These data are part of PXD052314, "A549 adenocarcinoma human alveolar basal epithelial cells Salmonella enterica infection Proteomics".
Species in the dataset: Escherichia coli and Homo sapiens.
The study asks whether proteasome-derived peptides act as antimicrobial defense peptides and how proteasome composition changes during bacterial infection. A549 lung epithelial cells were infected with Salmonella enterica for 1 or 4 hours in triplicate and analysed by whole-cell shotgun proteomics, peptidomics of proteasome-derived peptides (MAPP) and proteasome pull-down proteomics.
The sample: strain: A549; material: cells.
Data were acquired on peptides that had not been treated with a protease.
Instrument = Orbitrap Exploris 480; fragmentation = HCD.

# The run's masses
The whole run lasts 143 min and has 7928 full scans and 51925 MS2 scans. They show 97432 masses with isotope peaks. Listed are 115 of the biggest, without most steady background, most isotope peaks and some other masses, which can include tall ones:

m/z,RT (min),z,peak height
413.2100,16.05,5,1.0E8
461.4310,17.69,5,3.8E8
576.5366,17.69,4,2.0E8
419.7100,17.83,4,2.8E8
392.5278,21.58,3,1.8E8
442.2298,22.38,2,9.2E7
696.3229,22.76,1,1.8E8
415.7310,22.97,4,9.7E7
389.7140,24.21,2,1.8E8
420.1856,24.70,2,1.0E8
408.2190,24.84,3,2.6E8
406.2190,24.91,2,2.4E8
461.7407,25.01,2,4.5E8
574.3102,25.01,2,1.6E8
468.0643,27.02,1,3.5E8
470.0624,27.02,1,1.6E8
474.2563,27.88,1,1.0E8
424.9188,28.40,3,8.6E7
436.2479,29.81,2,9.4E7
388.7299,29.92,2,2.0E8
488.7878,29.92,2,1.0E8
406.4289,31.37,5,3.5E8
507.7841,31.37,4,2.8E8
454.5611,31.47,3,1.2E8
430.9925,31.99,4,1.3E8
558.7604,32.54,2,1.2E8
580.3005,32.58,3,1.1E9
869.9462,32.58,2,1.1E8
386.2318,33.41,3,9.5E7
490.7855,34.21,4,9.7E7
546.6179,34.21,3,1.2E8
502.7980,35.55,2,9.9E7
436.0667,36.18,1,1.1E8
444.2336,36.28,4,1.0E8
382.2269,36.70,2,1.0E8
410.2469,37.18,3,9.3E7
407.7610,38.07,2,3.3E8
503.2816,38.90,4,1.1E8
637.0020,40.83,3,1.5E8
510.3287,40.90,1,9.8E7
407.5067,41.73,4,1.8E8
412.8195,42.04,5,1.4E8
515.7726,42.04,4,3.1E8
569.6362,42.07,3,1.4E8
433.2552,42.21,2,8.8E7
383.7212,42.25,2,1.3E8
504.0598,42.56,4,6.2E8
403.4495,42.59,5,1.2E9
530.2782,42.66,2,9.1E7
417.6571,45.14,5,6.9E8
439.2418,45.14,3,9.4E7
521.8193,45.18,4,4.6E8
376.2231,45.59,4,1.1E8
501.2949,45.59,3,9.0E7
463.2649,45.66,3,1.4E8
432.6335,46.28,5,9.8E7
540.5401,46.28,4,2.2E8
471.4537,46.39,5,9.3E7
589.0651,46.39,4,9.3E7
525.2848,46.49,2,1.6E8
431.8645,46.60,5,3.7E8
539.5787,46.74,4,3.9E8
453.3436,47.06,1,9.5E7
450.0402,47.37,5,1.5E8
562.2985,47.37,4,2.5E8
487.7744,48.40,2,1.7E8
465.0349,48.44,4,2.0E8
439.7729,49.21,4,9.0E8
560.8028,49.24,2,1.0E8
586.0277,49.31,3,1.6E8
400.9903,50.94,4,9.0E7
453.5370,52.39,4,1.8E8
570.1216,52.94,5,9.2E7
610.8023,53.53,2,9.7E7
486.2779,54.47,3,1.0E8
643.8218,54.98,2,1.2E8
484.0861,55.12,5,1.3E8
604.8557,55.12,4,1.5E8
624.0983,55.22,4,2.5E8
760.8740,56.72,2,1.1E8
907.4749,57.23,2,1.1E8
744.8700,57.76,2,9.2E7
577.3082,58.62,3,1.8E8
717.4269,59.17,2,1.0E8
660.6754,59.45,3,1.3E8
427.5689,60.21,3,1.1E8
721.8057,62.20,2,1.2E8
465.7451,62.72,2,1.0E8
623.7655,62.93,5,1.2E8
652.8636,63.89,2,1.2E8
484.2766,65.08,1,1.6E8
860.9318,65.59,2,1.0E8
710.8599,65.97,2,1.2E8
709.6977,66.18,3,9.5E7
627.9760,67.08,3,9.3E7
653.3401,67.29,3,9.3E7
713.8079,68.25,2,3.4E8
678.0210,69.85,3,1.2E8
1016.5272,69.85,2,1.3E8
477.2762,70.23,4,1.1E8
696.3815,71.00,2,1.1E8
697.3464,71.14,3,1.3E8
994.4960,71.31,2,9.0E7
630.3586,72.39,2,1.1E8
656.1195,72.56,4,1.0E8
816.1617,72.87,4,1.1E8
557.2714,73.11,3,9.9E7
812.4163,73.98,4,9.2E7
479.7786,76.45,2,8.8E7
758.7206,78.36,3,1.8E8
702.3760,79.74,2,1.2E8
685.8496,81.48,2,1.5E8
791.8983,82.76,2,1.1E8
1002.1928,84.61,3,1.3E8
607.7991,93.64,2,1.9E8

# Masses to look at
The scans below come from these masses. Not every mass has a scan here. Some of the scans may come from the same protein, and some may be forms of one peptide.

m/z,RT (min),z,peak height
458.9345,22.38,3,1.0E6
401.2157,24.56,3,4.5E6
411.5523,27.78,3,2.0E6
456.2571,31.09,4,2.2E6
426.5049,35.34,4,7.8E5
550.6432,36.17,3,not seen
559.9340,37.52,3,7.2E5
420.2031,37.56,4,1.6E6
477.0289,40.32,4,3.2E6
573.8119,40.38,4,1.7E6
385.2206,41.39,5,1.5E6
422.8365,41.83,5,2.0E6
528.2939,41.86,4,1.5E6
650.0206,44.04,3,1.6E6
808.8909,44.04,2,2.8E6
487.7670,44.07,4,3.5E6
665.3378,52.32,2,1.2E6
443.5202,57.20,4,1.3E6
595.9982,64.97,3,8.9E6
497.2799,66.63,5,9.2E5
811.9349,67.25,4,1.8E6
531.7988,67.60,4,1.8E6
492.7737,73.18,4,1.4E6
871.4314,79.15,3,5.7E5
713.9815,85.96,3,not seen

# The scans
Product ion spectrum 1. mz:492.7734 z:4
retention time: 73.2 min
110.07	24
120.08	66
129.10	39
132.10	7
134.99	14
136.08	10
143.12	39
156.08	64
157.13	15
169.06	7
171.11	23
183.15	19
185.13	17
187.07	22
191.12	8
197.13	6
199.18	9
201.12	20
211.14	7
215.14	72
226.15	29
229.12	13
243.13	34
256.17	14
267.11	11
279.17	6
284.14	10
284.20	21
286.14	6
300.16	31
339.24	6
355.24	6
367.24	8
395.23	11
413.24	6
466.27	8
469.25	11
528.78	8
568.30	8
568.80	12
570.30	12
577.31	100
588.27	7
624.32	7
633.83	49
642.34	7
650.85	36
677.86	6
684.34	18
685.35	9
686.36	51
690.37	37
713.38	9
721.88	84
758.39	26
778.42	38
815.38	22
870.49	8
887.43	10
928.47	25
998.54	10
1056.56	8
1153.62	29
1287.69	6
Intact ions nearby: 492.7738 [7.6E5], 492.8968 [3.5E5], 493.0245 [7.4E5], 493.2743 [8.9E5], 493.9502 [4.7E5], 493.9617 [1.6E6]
Explained peaks:
m/z 156.08: y_1
m/z 284.14: y_2
m/z 469.25: y_4
m/z 570.30: y_5
m/z 684.34: y_6
m/z 815.38: y_7
m/z 928.47: y_8
m/z 1056.56: y_9
m/z 528.78: y_9^2+
m/z 1153.62: y_10
m/z 577.31: y_10^2+
m/z 650.85: y_11^2+
m/z 686.36: y_12^2+
m/z 721.88: y_13^2+
m/z 778.42: y_14^2+
m/z 243.13: b_2
m/z 300.16: b_3
m/z 413.24: b_4
m/z 267.11: y_2-NH3
m/z 568.30: y_10-H2O^2+
m/z 568.80: y_10-NH3^2+
m/z 642.34: y_11-NH3^2+
m/z 677.86: y_12-NH3^2+
m/z 713.38: y_13-NH3^2+
m/z 395.23: b_4-H2O
m/z 215.14: a_2
m/z 143.12: GL-CO internal
m/z 157.13: LA-CO internal
m/z 169.06: EG-H2O internal
m/z 171.11: GL internal
m/z 185.13: LA internal
m/z 187.07: EG internal
m/z 226.15: PK internal
m/z 256.17: LAA internal
m/z 284.20: GLL internal
m/z 339.24: PKL internal
m/z 355.24: GLLA internal
m/z 110.07: immonium H
m/z 120.08: immonium F
Peptide call: IEGLLAAFPKLMNTGKQH
Certainty: firm, 99%
From: Coatomer subunit delta (ARCN1, P48444)

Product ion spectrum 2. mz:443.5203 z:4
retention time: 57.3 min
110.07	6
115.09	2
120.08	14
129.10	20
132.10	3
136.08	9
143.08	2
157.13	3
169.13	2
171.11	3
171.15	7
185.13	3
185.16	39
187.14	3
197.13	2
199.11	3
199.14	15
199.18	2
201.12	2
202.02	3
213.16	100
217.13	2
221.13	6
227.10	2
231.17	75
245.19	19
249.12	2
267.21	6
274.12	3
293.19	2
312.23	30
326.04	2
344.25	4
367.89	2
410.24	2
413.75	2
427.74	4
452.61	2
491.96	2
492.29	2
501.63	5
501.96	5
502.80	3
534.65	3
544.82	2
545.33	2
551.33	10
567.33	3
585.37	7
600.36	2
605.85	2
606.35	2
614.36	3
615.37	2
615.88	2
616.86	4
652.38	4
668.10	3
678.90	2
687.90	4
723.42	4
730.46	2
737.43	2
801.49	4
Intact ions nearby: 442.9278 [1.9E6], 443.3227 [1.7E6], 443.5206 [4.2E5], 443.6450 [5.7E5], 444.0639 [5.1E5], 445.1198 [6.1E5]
Explained peaks:
m/z 730.46: y_7
m/z 801.49: y_8
m/z 567.33: y_11^2+
m/z 616.86: y_12^2+
m/z 652.38: y_13^2+
m/z 687.90: y_14^2+
m/z 723.42: y_15^2+
m/z 213.16: b_2
m/z 678.90: y_14-H2O^2+
m/z 185.16: a_2
Peptide call: VLLAAAVCTKAGKAIVSR
Certainty: firm, 99%
From: Coatomer subunit delta (ARCN1, P48444)

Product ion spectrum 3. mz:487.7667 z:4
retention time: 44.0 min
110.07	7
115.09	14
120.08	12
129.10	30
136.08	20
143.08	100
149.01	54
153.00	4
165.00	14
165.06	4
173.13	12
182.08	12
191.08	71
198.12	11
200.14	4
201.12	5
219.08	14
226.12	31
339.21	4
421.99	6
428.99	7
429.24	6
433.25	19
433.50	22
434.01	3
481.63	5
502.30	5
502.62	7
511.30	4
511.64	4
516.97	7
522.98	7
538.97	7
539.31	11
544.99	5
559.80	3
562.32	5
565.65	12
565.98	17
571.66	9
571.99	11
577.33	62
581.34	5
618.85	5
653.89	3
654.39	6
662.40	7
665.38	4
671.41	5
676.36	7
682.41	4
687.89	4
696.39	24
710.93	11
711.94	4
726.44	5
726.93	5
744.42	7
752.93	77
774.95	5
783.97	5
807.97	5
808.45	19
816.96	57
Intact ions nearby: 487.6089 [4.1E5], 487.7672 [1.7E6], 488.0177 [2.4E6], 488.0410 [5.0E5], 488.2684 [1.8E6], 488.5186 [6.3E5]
Explained peaks:
m/z 182.08: y_1
m/z 696.39: y_12^2+
m/z 752.93: y_13^2+
m/z 816.96: y_14^2+
m/z 577.33: y_15^3+
m/z 433.25: y_15^4+
m/z 219.08: b_2
m/z 744.42: y_13-NH3^2+
m/z 808.45: y_14-NH3^2+
m/z 191.08: a_2
m/z 339.21: PQL internal
m/z 136.08: immonium Y
m/z 433.50: y_15^4+ isotope
Peptide call: SMPQLGERSGVIRVKQY
Certainty: good, 90%
From: Phosphatidylcholine transfer protein (PCTP, Q9UKL6)

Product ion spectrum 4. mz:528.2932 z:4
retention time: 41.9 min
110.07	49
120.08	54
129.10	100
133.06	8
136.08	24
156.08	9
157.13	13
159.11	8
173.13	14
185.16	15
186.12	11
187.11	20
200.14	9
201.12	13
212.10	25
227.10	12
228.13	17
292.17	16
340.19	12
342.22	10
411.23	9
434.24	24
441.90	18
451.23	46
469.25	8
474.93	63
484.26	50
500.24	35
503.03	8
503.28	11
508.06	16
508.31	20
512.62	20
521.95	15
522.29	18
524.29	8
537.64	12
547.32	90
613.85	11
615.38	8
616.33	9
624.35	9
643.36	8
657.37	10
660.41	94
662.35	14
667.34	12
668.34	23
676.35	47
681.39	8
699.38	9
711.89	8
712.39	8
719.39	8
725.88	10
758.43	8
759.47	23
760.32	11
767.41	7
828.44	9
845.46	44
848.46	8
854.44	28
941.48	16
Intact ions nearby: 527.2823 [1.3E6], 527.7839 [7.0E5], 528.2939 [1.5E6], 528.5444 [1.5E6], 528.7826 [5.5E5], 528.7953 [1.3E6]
Explained peaks:
m/z 434.24: y_4
m/z 547.32: y_5
m/z 660.41: y_6
m/z 759.47: y_7
m/z 537.64: y_14^3+
m/z 500.24: b_4
m/z 676.35: b_11^2+
m/z 451.23: b_11^3+
m/z 725.88: b_12^2+
m/z 484.26: b_12^3+
m/z 521.95: b_13^3+
m/z 667.34: b_11-H2O^2+
m/z 342.22: GRK internal
m/z 110.07: immonium H
m/z 522.29: b_13^3+ isotope
Peptide call: RDLDMEGRKIHVILARST
Certainty: good, 90%
From: Phosphatidylcholine transfer protein (PCTP, Q9UKL6)

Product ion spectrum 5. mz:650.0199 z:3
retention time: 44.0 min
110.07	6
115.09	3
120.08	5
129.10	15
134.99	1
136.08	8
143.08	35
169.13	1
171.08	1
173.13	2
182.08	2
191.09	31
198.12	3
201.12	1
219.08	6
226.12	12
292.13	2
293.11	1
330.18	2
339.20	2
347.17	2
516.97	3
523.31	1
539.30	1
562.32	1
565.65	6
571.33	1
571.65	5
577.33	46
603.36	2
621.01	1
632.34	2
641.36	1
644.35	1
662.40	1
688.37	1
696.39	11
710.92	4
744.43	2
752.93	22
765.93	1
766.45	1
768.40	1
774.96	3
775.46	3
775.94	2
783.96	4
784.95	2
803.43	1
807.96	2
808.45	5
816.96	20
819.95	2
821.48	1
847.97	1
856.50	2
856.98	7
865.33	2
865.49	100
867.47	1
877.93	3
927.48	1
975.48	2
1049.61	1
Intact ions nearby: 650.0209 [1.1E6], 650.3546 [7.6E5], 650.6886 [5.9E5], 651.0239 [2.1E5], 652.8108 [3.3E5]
The same neutral mass as scan 3, in a different charge state and at about the same time. The peaks in common include that scan's b_2, y_1, y_12^2+, y_13^2+, y_14^2+ and y_15^3+.
Explained peaks:
m/z 182.08: y_1
m/z 1049.61: y_9
m/z 603.36: y_10^2+
m/z 696.39: y_12^2+
m/z 752.93: y_13^2+
m/z 816.96: y_14^2+
m/z 865.49: y_15^2+
m/z 577.33: y_15^3+
m/z 621.01: y_16^3+
m/z 219.08: b_2
m/z 819.95: b_15^2+
m/z 292.13: y_2-H2O
m/z 293.11: y_2-NH3
m/z 807.96: y_14-H2O^2+
m/z 808.45: y_14-NH3^2+
m/z 856.98: y_15-NH3^2+
m/z 191.09: a_2
m/z 644.35: prec-NH3^3+
m/z 198.12: PQ-CO internal
m/z 226.12: PQ internal
m/z 339.20: PQL internal
m/z 136.08: immonium Y
Peptide call: SMPQLGERSGVIRVKQY
Certainty: firm, 99%
From: Phosphatidylcholine transfer protein (PCTP, Q9UKL6)

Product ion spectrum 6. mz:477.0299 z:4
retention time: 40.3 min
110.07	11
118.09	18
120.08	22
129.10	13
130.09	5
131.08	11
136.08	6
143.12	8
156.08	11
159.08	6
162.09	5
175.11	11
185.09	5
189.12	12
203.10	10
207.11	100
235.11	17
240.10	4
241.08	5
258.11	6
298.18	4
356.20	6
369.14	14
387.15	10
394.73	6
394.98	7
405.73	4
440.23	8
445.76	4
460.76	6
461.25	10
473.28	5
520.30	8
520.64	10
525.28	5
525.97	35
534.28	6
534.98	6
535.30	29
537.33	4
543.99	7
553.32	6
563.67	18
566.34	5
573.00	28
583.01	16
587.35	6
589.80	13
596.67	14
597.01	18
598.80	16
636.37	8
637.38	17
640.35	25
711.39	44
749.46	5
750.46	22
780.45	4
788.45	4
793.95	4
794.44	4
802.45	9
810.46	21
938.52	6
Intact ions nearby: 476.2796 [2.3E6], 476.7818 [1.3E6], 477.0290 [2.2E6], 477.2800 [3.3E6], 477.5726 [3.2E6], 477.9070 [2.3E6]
Explained peaks: no ion series assigned
Peptide call: unknown
Seems to contain ions of: SFEEQVASIRQH, charge 3, m/z 477.57; its peaks: y_1 156.08, b_2 235.11, y_3 440.23, y_4 553.32, y_5 640.35, y_6 711.39, y_7 810.46, y_8 938.52

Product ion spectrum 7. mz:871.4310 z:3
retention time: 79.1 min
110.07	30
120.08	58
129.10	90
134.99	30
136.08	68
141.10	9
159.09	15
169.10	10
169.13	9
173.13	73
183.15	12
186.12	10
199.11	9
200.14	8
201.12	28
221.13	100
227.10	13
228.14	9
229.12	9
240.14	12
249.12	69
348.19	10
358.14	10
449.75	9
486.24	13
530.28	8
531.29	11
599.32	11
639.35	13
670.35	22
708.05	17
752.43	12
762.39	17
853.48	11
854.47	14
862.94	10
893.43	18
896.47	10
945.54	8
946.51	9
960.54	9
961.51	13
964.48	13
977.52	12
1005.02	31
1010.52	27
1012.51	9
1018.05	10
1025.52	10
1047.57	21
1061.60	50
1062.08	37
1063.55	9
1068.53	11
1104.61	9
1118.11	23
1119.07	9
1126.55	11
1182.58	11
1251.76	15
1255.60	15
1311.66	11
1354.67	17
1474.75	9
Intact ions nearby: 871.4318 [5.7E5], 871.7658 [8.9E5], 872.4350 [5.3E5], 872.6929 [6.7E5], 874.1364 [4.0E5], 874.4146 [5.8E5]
Explained peaks:
m/z 1010.52: y_8
m/z 1068.53: y_17^2+
m/z 249.12: b_2
m/z 348.19: b_3
m/z 893.43: b_8
m/z 1311.66: b_11
m/z 1474.75: b_12
m/z 1182.58: b_19^2+
m/z 221.13: a_2
m/z 486.24: PMEK internal
m/z 599.32: PMEKL internal
m/z 762.39: PMEKLY internal
m/z 120.08: immonium F
m/z 136.08: immonium Y
Peptide call: TFVETESVRYVYQPMEKLYMV
Certainty: good, 90%
From: Coatomer subunit delta (ARCN1, P48444)

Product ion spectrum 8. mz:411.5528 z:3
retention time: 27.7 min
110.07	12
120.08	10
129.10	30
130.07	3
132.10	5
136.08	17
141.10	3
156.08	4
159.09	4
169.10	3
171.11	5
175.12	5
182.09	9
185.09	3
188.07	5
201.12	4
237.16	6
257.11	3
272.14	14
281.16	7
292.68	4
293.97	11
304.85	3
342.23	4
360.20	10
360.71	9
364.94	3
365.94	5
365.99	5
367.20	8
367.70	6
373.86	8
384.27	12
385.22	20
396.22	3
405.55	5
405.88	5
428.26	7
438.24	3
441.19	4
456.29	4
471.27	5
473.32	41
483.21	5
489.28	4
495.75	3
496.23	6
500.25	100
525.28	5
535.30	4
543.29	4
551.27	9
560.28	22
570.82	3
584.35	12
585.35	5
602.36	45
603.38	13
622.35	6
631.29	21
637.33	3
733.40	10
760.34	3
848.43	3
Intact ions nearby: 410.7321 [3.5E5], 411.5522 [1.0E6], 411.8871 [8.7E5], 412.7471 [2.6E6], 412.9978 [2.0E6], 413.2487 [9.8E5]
Explained peaks:
m/z 132.10: y_1
m/z 473.32: y_4
m/z 237.16: y_4^2+
m/z 602.36: y_5
m/z 733.40: y_6
m/z 367.20: y_6^2+
m/z 848.43: y_7
m/z 272.14: b_2
m/z 385.22: b_3
m/z 500.25: b_4
m/z 631.29: b_5
m/z 760.34: b_6
m/z 551.27: b_9^2+
m/z 456.29: y_4-NH3
m/z 584.35: y_5-H2O
m/z 292.68: y_5-H2O^2+
m/z 405.55: prec-H2O^3+
m/z 405.88: prec-NH3^3+
m/z 342.23: GRK internal
m/z 471.27: EGRK internal
Peptide call: RDLDMEGRKI
Certainty: firm, 99%
From: Phosphatidylcholine transfer protein (PCTP, Q9UKL6)

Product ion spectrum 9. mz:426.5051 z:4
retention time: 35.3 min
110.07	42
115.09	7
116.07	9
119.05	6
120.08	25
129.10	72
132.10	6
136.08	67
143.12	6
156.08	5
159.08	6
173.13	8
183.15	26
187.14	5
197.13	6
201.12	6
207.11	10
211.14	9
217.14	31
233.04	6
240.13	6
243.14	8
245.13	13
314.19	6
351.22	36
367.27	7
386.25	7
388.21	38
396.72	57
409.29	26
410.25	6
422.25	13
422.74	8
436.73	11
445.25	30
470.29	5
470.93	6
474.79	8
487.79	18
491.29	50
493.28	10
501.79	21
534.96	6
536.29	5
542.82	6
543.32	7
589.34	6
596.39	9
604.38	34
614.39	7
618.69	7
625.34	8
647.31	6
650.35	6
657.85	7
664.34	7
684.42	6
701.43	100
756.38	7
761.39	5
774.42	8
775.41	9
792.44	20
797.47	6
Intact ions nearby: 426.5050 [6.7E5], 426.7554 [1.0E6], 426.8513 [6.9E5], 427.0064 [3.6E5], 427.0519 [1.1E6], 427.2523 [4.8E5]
Explained peaks:
m/z 491.29: y_4
m/z 604.38: y_5
m/z 701.43: y_6
m/z 351.22: y_6^2+
m/z 792.44: b_7
m/z 396.72: b_7^2+
m/z 445.25: b_8^2+
m/z 501.79: b_9^2+
m/z 240.13: b_2-NH3
m/z 120.08: b_2-H2O^2+
m/z 774.42: b_7-H2O
m/z 775.41: b_7-NH3
m/z 388.21: b_7-NH3^2+
m/z 436.73: b_8-NH3^2+
m/z 422.25: prec-NH3^4+
m/z 183.15: PL-CO internal
m/z 211.14: PL internal
m/z 386.25: TRK internal
m/z 596.39: PLTRK internal
m/z 110.07: immonium H
Peptide call: KQILHGDPLPLTRKS
Certainty: good, 90%
From: WD repeat and HMG-box DNA-binding protein 1 (WDHD1, O75717)

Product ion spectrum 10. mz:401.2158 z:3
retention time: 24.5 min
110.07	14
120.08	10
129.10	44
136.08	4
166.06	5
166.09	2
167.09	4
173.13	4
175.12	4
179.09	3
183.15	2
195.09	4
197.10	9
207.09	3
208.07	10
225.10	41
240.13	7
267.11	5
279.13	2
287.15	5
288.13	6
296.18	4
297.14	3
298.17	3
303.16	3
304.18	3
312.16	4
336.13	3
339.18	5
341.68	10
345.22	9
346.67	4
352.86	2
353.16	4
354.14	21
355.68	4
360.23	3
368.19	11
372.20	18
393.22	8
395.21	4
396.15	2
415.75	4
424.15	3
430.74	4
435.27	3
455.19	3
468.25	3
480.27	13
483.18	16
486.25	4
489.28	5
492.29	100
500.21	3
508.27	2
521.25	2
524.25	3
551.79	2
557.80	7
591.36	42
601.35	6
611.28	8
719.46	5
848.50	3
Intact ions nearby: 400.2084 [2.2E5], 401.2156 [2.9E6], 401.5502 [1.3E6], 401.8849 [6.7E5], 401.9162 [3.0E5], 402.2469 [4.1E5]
Explained peaks:
m/z 345.22: y_3
m/z 492.29: y_4
m/z 591.36: y_5
m/z 296.18: y_5^2+
m/z 719.46: y_6
m/z 360.23: y_6^2+
m/z 848.50: y_7
m/z 489.28: y_8^2+
m/z 557.80: y_9^2+
m/z 372.20: y_9^3+
m/z 225.10: b_2
m/z 354.14: b_3
m/z 483.18: b_4
m/z 611.28: b_5
m/z 355.68: b_6^2+
m/z 415.75: y_7-H2O^2+
m/z 480.27: y_8-H2O^2+
m/z 207.09: b_2-H2O
m/z 336.13: b_3-H2O
m/z 297.14: b_5-H2O^2+
m/z 346.67: b_6-H2O^2+
m/z 197.10: a_2
m/z 455.19: a_4
m/z 395.21: prec-H2O^3+
m/z 267.11: HE internal
m/z 304.18: FR internal
m/z 396.15: HEE internal
m/z 524.25: HEEK internal
m/z 110.07: immonium H
m/z 120.08: immonium F
Peptide call: SHEEKVFRAV
Certainty: firm, 99%
From: Coatomer subunit delta (ARCN1, P48444)

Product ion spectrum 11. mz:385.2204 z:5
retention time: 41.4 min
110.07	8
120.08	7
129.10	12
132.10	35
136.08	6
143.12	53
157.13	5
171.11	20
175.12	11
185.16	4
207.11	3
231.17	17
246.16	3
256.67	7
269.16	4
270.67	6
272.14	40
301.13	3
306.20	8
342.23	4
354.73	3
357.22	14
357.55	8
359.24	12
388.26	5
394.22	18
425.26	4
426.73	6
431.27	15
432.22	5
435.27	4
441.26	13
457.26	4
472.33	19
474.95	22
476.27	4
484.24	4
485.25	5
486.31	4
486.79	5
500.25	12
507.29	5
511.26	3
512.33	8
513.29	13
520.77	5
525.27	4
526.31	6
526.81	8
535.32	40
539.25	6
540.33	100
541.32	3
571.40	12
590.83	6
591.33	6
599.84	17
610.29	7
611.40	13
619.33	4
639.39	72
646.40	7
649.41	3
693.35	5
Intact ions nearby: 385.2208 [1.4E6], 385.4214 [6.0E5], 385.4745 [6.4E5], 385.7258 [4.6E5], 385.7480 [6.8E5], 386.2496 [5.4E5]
Compared with scan 4, the neutral mass is about 188.08 Da lighter. Recurring here: that scan's b_4. Moved by the same mass, divided by the ion's charge: that scan's y_4 to 246.16 (y_2 here), y_5 to 359.24 (y_3 here), y_6 to 472.33 (y_4 here), y_7 to 571.40 (y_5 here), y_14^3+ to 474.95 (y_12^3+ here).
Explained peaks:
m/z 175.12: y_1
m/z 246.16: y_2
m/z 359.24: y_3
m/z 472.33: y_4
m/z 571.40: y_5
m/z 354.73: y_6^2+
m/z 388.26: y_10^3+
m/z 646.40: y_11^2+
m/z 431.27: y_11^3+
m/z 474.95: y_12^3+
m/z 513.29: y_13^3+
m/z 272.14: b_2
m/z 500.25: b_4
m/z 110.07: immonium H
Peptide call: RDLDMEGRKIHVILAR
Certainty: firm, 99%
From: Phosphatidylcholine transfer protein (PCTP, Q9UKL6)

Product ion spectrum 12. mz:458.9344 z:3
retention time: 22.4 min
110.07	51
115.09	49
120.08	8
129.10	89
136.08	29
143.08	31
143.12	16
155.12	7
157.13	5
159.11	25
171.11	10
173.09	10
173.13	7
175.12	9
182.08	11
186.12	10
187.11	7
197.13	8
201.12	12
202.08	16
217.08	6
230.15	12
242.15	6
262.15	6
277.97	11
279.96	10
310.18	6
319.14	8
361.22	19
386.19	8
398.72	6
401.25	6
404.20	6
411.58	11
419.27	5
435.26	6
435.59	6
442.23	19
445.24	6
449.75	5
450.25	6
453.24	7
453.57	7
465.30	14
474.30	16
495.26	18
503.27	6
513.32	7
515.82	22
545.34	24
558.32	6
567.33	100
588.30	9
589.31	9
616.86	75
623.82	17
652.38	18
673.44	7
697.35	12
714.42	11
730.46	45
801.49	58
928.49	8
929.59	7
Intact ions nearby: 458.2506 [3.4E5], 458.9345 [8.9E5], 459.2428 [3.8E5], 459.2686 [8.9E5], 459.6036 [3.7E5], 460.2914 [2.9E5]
Relative to scan 2, the neutral mass is about 396.27 Da lighter. Shared peaks include that scan's y_7, y_8, y_11^2+, y_12^2+ and y_13^2+.
Explained peaks:
m/z 175.12: y_1
m/z 262.15: y_2
m/z 361.22: y_3
m/z 474.30: y_4
m/z 545.34: y_5
m/z 673.44: y_6
m/z 730.46: y_7
m/z 801.49: y_8
m/z 401.25: y_8^2+
m/z 929.59: y_9
m/z 465.30: y_9^2+
m/z 515.82: y_10^2+
m/z 567.33: y_11^2+
m/z 616.86: y_12^2+
m/z 411.58: y_12^3+
m/z 652.38: y_13^2+
m/z 435.26: y_13^3+
m/z 143.08: b_2
m/z 242.15: b_3
m/z 558.32: y_11-H2O^2+
m/z 115.09: a_2
m/z 143.12: AV-CO internal
m/z 159.11: VS-CO internal
m/z 171.11: AV internal
m/z 186.12: GK internal
m/z 187.11: VS internal
m/z 230.15: TK internal
m/z 404.20: CTKA internal
m/z 435.59: y_13^3+ isotope
Peptide call: AAVCTKAGKAIVSR
Certainty: firm, 99%
From: Coatomer subunit delta (ARCN1, P48444)

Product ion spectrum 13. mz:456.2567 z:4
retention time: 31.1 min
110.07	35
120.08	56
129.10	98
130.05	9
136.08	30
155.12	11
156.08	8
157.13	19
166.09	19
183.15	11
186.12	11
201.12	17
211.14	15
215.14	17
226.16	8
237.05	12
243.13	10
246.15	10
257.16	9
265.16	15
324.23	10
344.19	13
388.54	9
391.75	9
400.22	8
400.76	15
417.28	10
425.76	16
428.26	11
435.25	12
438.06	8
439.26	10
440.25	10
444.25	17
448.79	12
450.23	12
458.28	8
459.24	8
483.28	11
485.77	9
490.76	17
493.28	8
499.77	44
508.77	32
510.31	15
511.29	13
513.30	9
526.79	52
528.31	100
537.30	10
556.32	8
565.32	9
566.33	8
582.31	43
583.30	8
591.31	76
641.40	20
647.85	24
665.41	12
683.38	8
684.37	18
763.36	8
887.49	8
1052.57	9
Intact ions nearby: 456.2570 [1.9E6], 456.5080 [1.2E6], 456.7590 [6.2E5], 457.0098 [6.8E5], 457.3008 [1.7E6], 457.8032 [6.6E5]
Explained peaks:
m/z 166.09: y_1
m/z 265.16: y_2
m/z 537.30: y_5
m/z 665.41: y_6
m/z 425.76: y_8^2+
m/z 483.28: y_9^2+
m/z 1052.57: y_10
m/z 526.79: y_10^2+
m/z 591.31: y_11^2+
m/z 647.85: y_12^2+
m/z 683.38: y_13^2+
m/z 565.32: y_16^3+
m/z 257.16: b_2
m/z 344.19: b_3
m/z 528.31: b_5
m/z 641.40: b_6
m/z 582.31: y_11-H2O^2+
m/z 120.08: b_2-H2O^2+
m/z 439.26: b_4-H2O
m/z 440.25: b_4-NH3
m/z 510.31: b_5-H2O
m/z 511.29: b_5-NH3
m/z 186.12: GK internal
m/z 201.12: SL internal
m/z 215.14: IE-CO internal
m/z 243.13: IE internal
m/z 400.22: QSLA internal
Peptide call: KQSLAIESDGKKGSKVF
Certainty: firm, 99%
From: Phosphatidylcholine transfer protein (PCTP, Q9UKL6)

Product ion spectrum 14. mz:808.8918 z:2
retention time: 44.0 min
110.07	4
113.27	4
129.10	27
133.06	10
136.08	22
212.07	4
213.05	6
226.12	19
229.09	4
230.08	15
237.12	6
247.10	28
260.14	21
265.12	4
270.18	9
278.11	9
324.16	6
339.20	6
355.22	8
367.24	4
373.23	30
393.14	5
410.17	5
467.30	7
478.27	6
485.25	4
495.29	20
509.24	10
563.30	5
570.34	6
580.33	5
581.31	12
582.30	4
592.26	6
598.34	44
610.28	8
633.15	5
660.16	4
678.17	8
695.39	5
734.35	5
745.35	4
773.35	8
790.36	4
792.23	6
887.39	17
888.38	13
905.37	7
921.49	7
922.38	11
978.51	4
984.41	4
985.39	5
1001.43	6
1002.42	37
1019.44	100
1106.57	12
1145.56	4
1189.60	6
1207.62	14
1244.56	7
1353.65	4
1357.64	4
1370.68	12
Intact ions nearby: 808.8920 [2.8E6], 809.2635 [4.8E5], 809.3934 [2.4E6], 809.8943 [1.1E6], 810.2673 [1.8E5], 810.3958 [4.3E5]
Explained peaks:
m/z 133.06: y_1
m/z 247.10: y_2
m/z 410.17: y_3
m/z 1019.44: y_9
m/z 1244.56: y_11
m/z 1357.64: y_12
m/z 260.14: b_2
m/z 373.23: b_3
m/z 598.34: b_5
m/z 695.39: b_6
m/z 921.49: b_8
m/z 978.51: b_9
m/z 1106.57: b_10
m/z 1207.62: b_11
m/z 1370.68: b_12
m/z 229.09: y_2-H2O
m/z 230.08: y_2-NH3
m/z 393.14: y_3-NH3
m/z 1001.43: y_9-H2O
m/z 1002.42: y_9-NH3
m/z 355.22: b_3-H2O
m/z 580.33: b_5-H2O
m/z 581.31: b_5-NH3
m/z 1189.60: b_11-H2O
m/z 1353.65: b_12-NH3
m/z 734.35: b_13-NH3^2+
m/z 570.34: a_5
m/z 226.12: PQ internal
m/z 237.12: TY-CO internal
m/z 265.12: TY internal
m/z 278.11: YN internal
m/z 324.16: PPE internal
m/z 339.20: LPQ internal
m/z 467.30: KLPQ internal
m/z 509.24: PPEGQ internal
m/z 610.28: PPEGQT internal
m/z 136.08: immonium Y
Peptide call: MKLPQPPEGQTYNN
Certainty: firm, 99%
From: Ubiquitin-conjugating enzyme E2 variant 2 (UBE2V2, Q15819)

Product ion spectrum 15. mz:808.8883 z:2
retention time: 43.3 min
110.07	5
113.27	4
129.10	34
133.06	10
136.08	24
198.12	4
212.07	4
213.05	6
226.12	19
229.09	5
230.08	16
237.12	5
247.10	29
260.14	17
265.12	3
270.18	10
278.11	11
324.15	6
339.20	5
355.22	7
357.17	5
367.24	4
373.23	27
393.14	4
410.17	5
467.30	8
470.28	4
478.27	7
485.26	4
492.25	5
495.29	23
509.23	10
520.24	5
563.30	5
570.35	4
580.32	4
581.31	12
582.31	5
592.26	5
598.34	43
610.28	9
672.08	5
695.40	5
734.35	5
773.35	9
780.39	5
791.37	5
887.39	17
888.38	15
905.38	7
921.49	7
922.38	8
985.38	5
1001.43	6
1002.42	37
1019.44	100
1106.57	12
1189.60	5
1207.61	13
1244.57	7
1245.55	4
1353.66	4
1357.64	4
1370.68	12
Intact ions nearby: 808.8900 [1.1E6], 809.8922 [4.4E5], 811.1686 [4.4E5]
The same precursor as scan 14. Shared peaks include scan 14's b_10, b_11, b_12, y_1, y_2, y_3, y_9 and y_12.
Explained peaks:
m/z 133.06: y_1
m/z 247.10: y_2
m/z 410.17: y_3
m/z 1019.44: y_9
m/z 1357.64: y_12
m/z 260.14: b_2
m/z 373.23: b_3
m/z 470.28: b_4
m/z 598.34: b_5
m/z 695.40: b_6
m/z 921.49: b_8
m/z 1106.57: b_10
m/z 1207.61: b_11
m/z 1370.68: b_12
m/z 229.09: y_2-H2O
m/z 230.08: y_2-NH3
m/z 393.14: y_3-NH3
m/z 1001.43: y_9-H2O
m/z 1002.42: y_9-NH3
m/z 355.22: b_3-H2O
m/z 580.32: b_5-H2O
m/z 581.31: b_5-NH3
m/z 1189.60: b_11-H2O
m/z 1353.66: b_12-NH3
m/z 734.35: b_13-NH3^2+
m/z 198.12: PQ-CO internal
m/z 226.12: PQ internal
m/z 237.12: TY-CO internal
m/z 265.12: TY internal
m/z 278.11: YN internal
m/z 324.15: PPE internal
m/z 339.20: LPQ internal
m/z 467.30: KLPQ internal
m/z 509.23: PPEGQ internal
m/z 610.28: PPEGQT internal
m/z 136.08: immonium Y
Peptide call: MKLPQPPEGQTYNN
Certainty: firm, 99%
From: Ubiquitin-conjugating enzyme E2 variant 2 (UBE2V2, Q15819)

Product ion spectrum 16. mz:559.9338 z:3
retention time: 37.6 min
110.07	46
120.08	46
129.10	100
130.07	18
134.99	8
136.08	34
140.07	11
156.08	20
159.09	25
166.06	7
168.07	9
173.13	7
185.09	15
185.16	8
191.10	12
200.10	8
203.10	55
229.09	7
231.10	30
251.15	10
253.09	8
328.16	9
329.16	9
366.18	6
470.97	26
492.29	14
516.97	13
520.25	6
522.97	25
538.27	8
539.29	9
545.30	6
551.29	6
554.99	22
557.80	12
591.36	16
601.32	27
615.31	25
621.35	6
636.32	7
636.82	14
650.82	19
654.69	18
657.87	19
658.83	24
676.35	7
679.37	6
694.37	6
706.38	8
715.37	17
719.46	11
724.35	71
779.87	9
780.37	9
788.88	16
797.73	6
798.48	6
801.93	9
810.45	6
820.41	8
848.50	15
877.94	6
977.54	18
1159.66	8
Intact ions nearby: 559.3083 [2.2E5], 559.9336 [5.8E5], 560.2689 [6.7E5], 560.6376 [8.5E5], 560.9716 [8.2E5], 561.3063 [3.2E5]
Against scan 10, the neutral mass is about 476.15 Da heavier. The peaks in common include scan 10's y_4, y_5, y_6, y_7 and y_9^2+.
Explained peaks:
m/z 492.29: y_4
m/z 591.36: y_5
m/z 719.46: y_6
m/z 848.50: y_7
m/z 977.54: y_8
m/z 557.80: y_9^2+
m/z 601.32: y_10^2+
m/z 658.83: y_11^2+
m/z 724.35: y_12^2+
m/z 788.88: y_13^2+
m/z 231.10: b_2
m/z 779.87: y_13-H2O^2+
m/z 780.37: y_13-NH3^2+
m/z 203.10: a_2
m/z 110.07: immonium H
m/z 120.08: immonium F
Peptide call: TEMDSHEEKVFRAV
Certainty: firm, 99%
From: Coatomer subunit delta (ARCN1, P48444)

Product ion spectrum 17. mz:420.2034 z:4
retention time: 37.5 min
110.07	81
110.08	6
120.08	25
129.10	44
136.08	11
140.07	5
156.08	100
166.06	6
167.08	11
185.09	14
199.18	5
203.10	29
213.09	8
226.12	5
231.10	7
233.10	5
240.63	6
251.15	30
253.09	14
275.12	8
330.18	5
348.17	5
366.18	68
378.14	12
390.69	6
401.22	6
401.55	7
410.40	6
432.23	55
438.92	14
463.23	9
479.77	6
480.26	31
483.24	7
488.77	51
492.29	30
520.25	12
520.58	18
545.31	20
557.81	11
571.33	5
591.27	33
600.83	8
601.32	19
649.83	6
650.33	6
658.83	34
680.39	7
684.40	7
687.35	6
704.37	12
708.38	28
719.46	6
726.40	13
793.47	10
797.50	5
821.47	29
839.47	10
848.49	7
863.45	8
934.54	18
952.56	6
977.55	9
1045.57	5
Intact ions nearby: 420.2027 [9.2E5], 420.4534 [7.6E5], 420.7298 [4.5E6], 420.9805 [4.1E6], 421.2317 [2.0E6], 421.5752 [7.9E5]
Same neutral mass as scan 16, at another charge and at about the same time. The peaks in common include scan 16's b_2, y_4, y_6, y_7, y_8, y_9^2+, y_10^2+ and y_11^2+.
Explained peaks:
m/z 492.29: y_4
m/z 719.46: y_6
m/z 848.49: y_7
m/z 977.55: y_8
m/z 557.81: y_9^2+
m/z 601.32: y_10^2+
m/z 401.22: y_10^3+
m/z 658.83: y_11^2+
m/z 483.24: y_12^3+
m/z 231.10: b_2
m/z 649.83: y_11-H2O^2+
m/z 650.33: y_11-NH3^2+
m/z 213.09: b_2-H2O
m/z 203.10: a_2
m/z 110.07: immonium H
m/z 120.08: immonium F
m/z 401.55: y_10^3+ isotope
Peptide call: TEMDSHEEKVFRAV
Certainty: firm, 99%
From: Coatomer subunit delta (ARCN1, P48444)

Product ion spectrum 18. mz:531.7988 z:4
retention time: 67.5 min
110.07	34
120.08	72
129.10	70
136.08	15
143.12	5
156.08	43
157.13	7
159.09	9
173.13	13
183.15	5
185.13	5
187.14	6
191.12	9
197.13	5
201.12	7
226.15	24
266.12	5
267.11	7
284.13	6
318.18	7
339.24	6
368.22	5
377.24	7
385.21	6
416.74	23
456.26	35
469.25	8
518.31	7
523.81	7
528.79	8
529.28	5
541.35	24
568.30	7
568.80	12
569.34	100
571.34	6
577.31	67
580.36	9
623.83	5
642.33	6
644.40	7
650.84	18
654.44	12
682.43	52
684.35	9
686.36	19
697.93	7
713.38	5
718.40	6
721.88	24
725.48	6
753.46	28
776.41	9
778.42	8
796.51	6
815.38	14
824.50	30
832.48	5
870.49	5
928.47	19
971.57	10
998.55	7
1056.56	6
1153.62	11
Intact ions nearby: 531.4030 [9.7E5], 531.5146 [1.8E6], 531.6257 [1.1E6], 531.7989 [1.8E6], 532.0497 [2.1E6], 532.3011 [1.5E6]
Relative to scan 1, this peptide measures about 156.10 Da heavier. Shared peaks include scan 1's y_9, y_9^2+, y_10, y_10^2+, y_11^2+, y_12^2+, y_13^2+ and y_14^2+. Shifted by that mass: that scan's b_3 to 456.26 (b_4 here), b_4 to 569.34 (b_5 here).
Explained peaks:
m/z 156.08: y_1
m/z 284.13: y_2
m/z 469.25: y_4
m/z 684.35: y_6
m/z 815.38: y_7
m/z 928.47: y_8
m/z 1056.56: y_9
m/z 528.79: y_9^2+
m/z 1153.62: y_10
m/z 577.31: y_10^2+
m/z 385.21: y_10^3+
m/z 650.84: y_11^2+
m/z 686.36: y_12^2+
m/z 721.88: y_13^2+
m/z 778.42: y_14^2+
m/z 456.26: b_4
m/z 569.34: b_5
m/z 682.43: b_6
m/z 753.46: b_7
m/z 377.24: b_7^2+
m/z 824.50: b_8
m/z 971.57: b_9
m/z 266.12: y_2-H2O
m/z 267.11: y_2-NH3
m/z 568.30: y_10-H2O^2+
m/z 568.80: y_10-NH3^2+
m/z 642.33: y_11-NH3^2+
m/z 191.12: b_3-H2O^2+
m/z 541.35: a_5
m/z 796.51: a_8
m/z 157.13: LA-CO internal
m/z 185.13: LA internal
m/z 226.15: PK internal
m/z 339.24: PKL internal
m/z 110.07: immonium H
m/z 120.08: immonium F
Peptide call: RIEGLLAAFPKLMNTGKQH
Certainty: firm, 99%
From: Coatomer subunit delta (ARCN1, P48444)

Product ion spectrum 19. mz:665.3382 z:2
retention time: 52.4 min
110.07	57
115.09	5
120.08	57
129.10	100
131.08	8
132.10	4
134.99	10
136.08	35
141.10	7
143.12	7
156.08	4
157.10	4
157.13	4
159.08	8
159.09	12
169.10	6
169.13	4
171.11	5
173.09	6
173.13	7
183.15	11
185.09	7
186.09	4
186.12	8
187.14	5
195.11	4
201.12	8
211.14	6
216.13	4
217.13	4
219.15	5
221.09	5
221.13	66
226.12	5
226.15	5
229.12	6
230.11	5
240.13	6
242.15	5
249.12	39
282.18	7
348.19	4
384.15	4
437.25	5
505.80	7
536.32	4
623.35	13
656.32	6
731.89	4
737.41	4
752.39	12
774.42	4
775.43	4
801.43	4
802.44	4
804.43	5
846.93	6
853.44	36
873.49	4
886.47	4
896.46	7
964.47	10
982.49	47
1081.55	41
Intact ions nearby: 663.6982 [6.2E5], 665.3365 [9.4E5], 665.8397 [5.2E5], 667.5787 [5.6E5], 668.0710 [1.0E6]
Explained peaks:
m/z 437.25: y_3
m/z 536.32: y_4
m/z 623.35: y_5
m/z 752.39: y_6
m/z 853.44: y_7
m/z 982.49: y_8
m/z 1081.55: y_9
m/z 249.12: b_2
m/z 348.19: b_3
m/z 964.47: y_8-H2O
m/z 221.13: a_2
m/z 201.12: VE-CO internal
m/z 229.12: VE internal
m/z 120.08: immonium F
m/z 136.08: immonium Y
Peptide call: TFVETESVRYV
Certainty: firm, 99%
From: Coatomer subunit delta (ARCN1, P48444)

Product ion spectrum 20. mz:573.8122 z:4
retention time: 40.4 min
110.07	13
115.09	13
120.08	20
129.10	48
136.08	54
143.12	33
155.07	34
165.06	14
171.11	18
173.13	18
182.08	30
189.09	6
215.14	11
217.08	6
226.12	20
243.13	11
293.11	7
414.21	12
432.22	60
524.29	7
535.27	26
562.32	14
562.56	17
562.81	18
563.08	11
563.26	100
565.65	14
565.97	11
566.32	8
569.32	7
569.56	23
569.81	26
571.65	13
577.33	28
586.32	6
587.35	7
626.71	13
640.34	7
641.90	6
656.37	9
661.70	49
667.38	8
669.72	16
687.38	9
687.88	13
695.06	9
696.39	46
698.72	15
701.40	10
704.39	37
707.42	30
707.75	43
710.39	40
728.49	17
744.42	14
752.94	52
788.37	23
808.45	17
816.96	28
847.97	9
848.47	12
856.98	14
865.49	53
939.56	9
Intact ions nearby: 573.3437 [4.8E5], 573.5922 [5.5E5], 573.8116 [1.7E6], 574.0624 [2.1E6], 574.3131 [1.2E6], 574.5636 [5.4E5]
Compared with scan 5, this peptide measures about 344.18 Da heavier. Shared peaks include that scan's y_1, y_12^2+, y_13^2+, y_14^2+, y_15^2+ and y_15^3+. Moved by the same mass: scan 5's b_2 to 563.26 (b_5 here).
Explained peaks:
m/z 182.08: y_1
m/z 696.39: y_12^2+
m/z 752.94: y_13^2+
m/z 816.96: y_14^2+
m/z 865.49: y_15^2+
m/z 577.33: y_15^3+
m/z 432.22: b_4
m/z 563.26: b_5
m/z 788.37: b_7
m/z 661.70: b_18^3+
m/z 704.39: b_19^3+
m/z 293.11: y_2-NH3
m/z 687.38: y_12-H2O^2+
m/z 687.88: y_12-NH3^2+
m/z 744.42: y_13-NH3^2+
m/z 808.45: y_14-NH3^2+
m/z 856.98: y_15-NH3^2+
m/z 414.21: b_4-H2O
m/z 535.27: b_10-H2O^2+
m/z 569.56: prec-NH3^4+
m/z 143.12: LG-CO internal
m/z 171.11: LG internal
m/z 189.09: ST internal
m/z 226.12: PQ internal
m/z 136.08: immonium Y
m/z 569.81: prec-NH3^4+ isotope
Peptide call: RSTSMPQLGERSGVIRVKQY
Certainty: good, 90%
From: Phosphatidylcholine transfer protein (PCTP, Q9UKL6)

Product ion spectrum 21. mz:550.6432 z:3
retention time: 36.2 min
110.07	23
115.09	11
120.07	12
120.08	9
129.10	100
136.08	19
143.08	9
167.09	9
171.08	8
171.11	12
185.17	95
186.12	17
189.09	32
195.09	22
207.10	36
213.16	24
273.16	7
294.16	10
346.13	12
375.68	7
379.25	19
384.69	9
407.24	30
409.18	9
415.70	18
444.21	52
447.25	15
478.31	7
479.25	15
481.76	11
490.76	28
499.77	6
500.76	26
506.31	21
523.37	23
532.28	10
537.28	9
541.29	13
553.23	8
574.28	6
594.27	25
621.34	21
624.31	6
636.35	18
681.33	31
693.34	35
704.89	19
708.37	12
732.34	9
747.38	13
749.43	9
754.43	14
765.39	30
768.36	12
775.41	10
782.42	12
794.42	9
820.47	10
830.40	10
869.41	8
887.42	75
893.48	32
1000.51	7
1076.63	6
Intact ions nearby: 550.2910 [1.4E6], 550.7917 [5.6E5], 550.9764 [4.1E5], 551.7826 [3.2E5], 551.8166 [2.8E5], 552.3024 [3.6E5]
Compared with scan 12, the neutral mass is about 275.13 Da heavier. Shared peaks include that scan's b_2. Shifted by that mass: that scan's y_2 to 537.28 (y_4 here), y_3 to 636.35 (y_5 here), y_4 to 749.43 (y_6 here), y_5 to 820.47 (y_7 here), y_8 to 1076.63 (y_10 here).
Explained peaks:
m/z 537.28: y_4
m/z 636.35: y_5
m/z 749.43: y_6
m/z 820.47: y_7
m/z 1076.63: y_10
m/z 704.89: y_13^2+
m/z 754.43: y_14^2+
m/z 143.08: b_2
m/z 115.09: a_2
m/z 120.08: immonium F
Peptide call: AAVCTKAGKAIVSRQF
Certainty: good, 90%
From: Coatomer subunit delta (ARCN1, P48444)
Another precursor seems to contribute: VIGHVDSGKST, charge 2, m/z 550.29; its peaks: y_1 120.07, y_2 207.10, b_2 213.16, b_4 407.24, y_5 479.25, b_5 506.31, y_6 594.27, b_6 621.34, y_7 693.34, b_7 708.37, b_8 765.39, y_8 830.40, y_9 887.42, b_9 893.48, y_10 1000.51

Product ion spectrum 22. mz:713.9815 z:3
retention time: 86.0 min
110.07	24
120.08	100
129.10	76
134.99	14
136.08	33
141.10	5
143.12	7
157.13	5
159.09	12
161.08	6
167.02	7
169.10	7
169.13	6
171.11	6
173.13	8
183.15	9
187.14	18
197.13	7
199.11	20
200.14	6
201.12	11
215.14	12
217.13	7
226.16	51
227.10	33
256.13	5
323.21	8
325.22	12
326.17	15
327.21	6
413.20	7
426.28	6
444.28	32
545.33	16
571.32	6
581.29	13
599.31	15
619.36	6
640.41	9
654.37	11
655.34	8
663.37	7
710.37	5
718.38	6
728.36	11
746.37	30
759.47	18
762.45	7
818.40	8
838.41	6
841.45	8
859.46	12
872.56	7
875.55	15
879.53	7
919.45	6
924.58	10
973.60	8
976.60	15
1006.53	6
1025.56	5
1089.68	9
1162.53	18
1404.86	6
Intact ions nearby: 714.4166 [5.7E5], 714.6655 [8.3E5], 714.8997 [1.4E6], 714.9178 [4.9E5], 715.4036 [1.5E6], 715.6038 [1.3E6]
Explained peaks: no ion series assigned
Peptide call: unassigned

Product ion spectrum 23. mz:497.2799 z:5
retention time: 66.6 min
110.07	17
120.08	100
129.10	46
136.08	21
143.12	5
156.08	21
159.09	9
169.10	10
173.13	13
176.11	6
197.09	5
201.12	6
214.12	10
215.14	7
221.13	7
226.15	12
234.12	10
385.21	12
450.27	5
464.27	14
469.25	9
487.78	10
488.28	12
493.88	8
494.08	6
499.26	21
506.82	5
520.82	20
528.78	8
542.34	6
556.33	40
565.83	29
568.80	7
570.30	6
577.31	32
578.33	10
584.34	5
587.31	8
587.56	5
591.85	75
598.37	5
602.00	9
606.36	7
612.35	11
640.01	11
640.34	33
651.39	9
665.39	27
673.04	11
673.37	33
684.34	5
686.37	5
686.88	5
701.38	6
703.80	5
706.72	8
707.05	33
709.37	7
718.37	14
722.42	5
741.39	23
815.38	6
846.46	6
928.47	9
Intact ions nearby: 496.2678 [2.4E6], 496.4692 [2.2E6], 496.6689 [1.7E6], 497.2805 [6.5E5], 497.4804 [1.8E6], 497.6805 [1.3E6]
Compared with scan 18, the neutral mass is about 358.20 Da heavier. Recurring here: scan 18's y_4, y_6, y_7, y_8, y_9^2+, y_10^2+, y_10^3+ and y_12^2+. Shifted by that mass, divided by the ion's charge: scan 18's b_7^2+ to 556.33 (b_10^2+ here).
Explained peaks:
m/z 156.08: y_1
m/z 469.25: y_4
m/z 570.30: y_5
m/z 684.34: y_6
m/z 815.38: y_7
m/z 928.47: y_8
m/z 528.78: y_9^2+
m/z 577.31: y_10^2+
m/z 385.21: y_10^3+
m/z 686.37: y_12^2+
m/z 464.27: b_8^2+
m/z 520.82: b_9^2+
m/z 556.33: b_10^2+
m/z 591.85: b_11^2+
m/z 665.39: b_12^2+
m/z 568.80: y_10-NH3^2+
m/z 493.88: prec-NH3^5+
m/z 226.15: PK internal
m/z 110.07: immonium H
m/z 120.08: immonium F
m/z 494.08: prec-NH3^5+ isotope
Peptide call: TRTRIEGLLAAFPKLMNTGKQH
Certainty: firm, 99%
From: Coatomer subunit delta (ARCN1, P48444)

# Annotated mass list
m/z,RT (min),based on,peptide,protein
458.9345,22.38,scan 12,AAVCTKAGKAIVSR,ARCN1
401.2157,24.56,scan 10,SHEEKVFRAV,ARCN1
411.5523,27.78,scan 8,RDLDMEGRKI,PCTP
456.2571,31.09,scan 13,KQSLAIESDGKKGSKVF,PCTP
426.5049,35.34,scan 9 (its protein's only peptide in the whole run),KQILHGDPLPLTRKS,WDHD1 (rests on one peptide)
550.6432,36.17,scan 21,AAVCTKAGKAIVSRQF,ARCN1
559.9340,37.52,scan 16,TEMDSHEEKVFRAV,ARCN1
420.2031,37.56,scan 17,TEMDSHEEKVFRAV,ARCN1
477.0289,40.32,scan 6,not assigned,-
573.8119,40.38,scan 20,RSTSMPQLGERSGVIRVKQY,PCTP
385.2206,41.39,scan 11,RDLDMEGRKIHVILAR,PCTP
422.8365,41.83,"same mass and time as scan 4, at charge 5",RDLDMEGRKIHVILARST,PCTP
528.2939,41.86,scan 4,RDLDMEGRKIHVILARST,PCTP
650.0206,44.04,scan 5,SMPQLGERSGVIRVKQY,PCTP
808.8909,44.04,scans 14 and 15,MKLPQPPEGQTYNN,UBE2V2
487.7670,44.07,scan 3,SMPQLGERSGVIRVKQY,PCTP
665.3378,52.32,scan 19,TFVETESVRYV,ARCN1
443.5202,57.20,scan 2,VLLAAAVCTKAGKAIVSR,ARCN1
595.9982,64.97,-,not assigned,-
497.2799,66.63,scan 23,TRTRIEGLLAAFPKLMNTGKQH,ARCN1
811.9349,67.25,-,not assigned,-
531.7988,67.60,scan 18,RIEGLLAAFPKLMNTGKQH,ARCN1
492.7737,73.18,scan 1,IEGLLAAFPKLMNTGKQH,ARCN1
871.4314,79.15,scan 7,TFVETESVRYVYQPMEKLYMV,ARCN1
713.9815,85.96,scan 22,not assigned,-

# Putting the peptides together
- Scans 1, 2, 7, 10, 12, 16, 17, 18, 19, 21 and 23: 10 peptides of Coatomer subunit delta (ARCN1, P48444). These scans cover residues 2-21, 25-67 and 134-147 of its 511 residues.
- Scans 3, 4, 5, 8, 11, 13 and 20: 6 peptides of Phosphatidylcholine transfer protein (PCTP, Q9UKL6). These scans cover residues 121-172 of its 214 residues.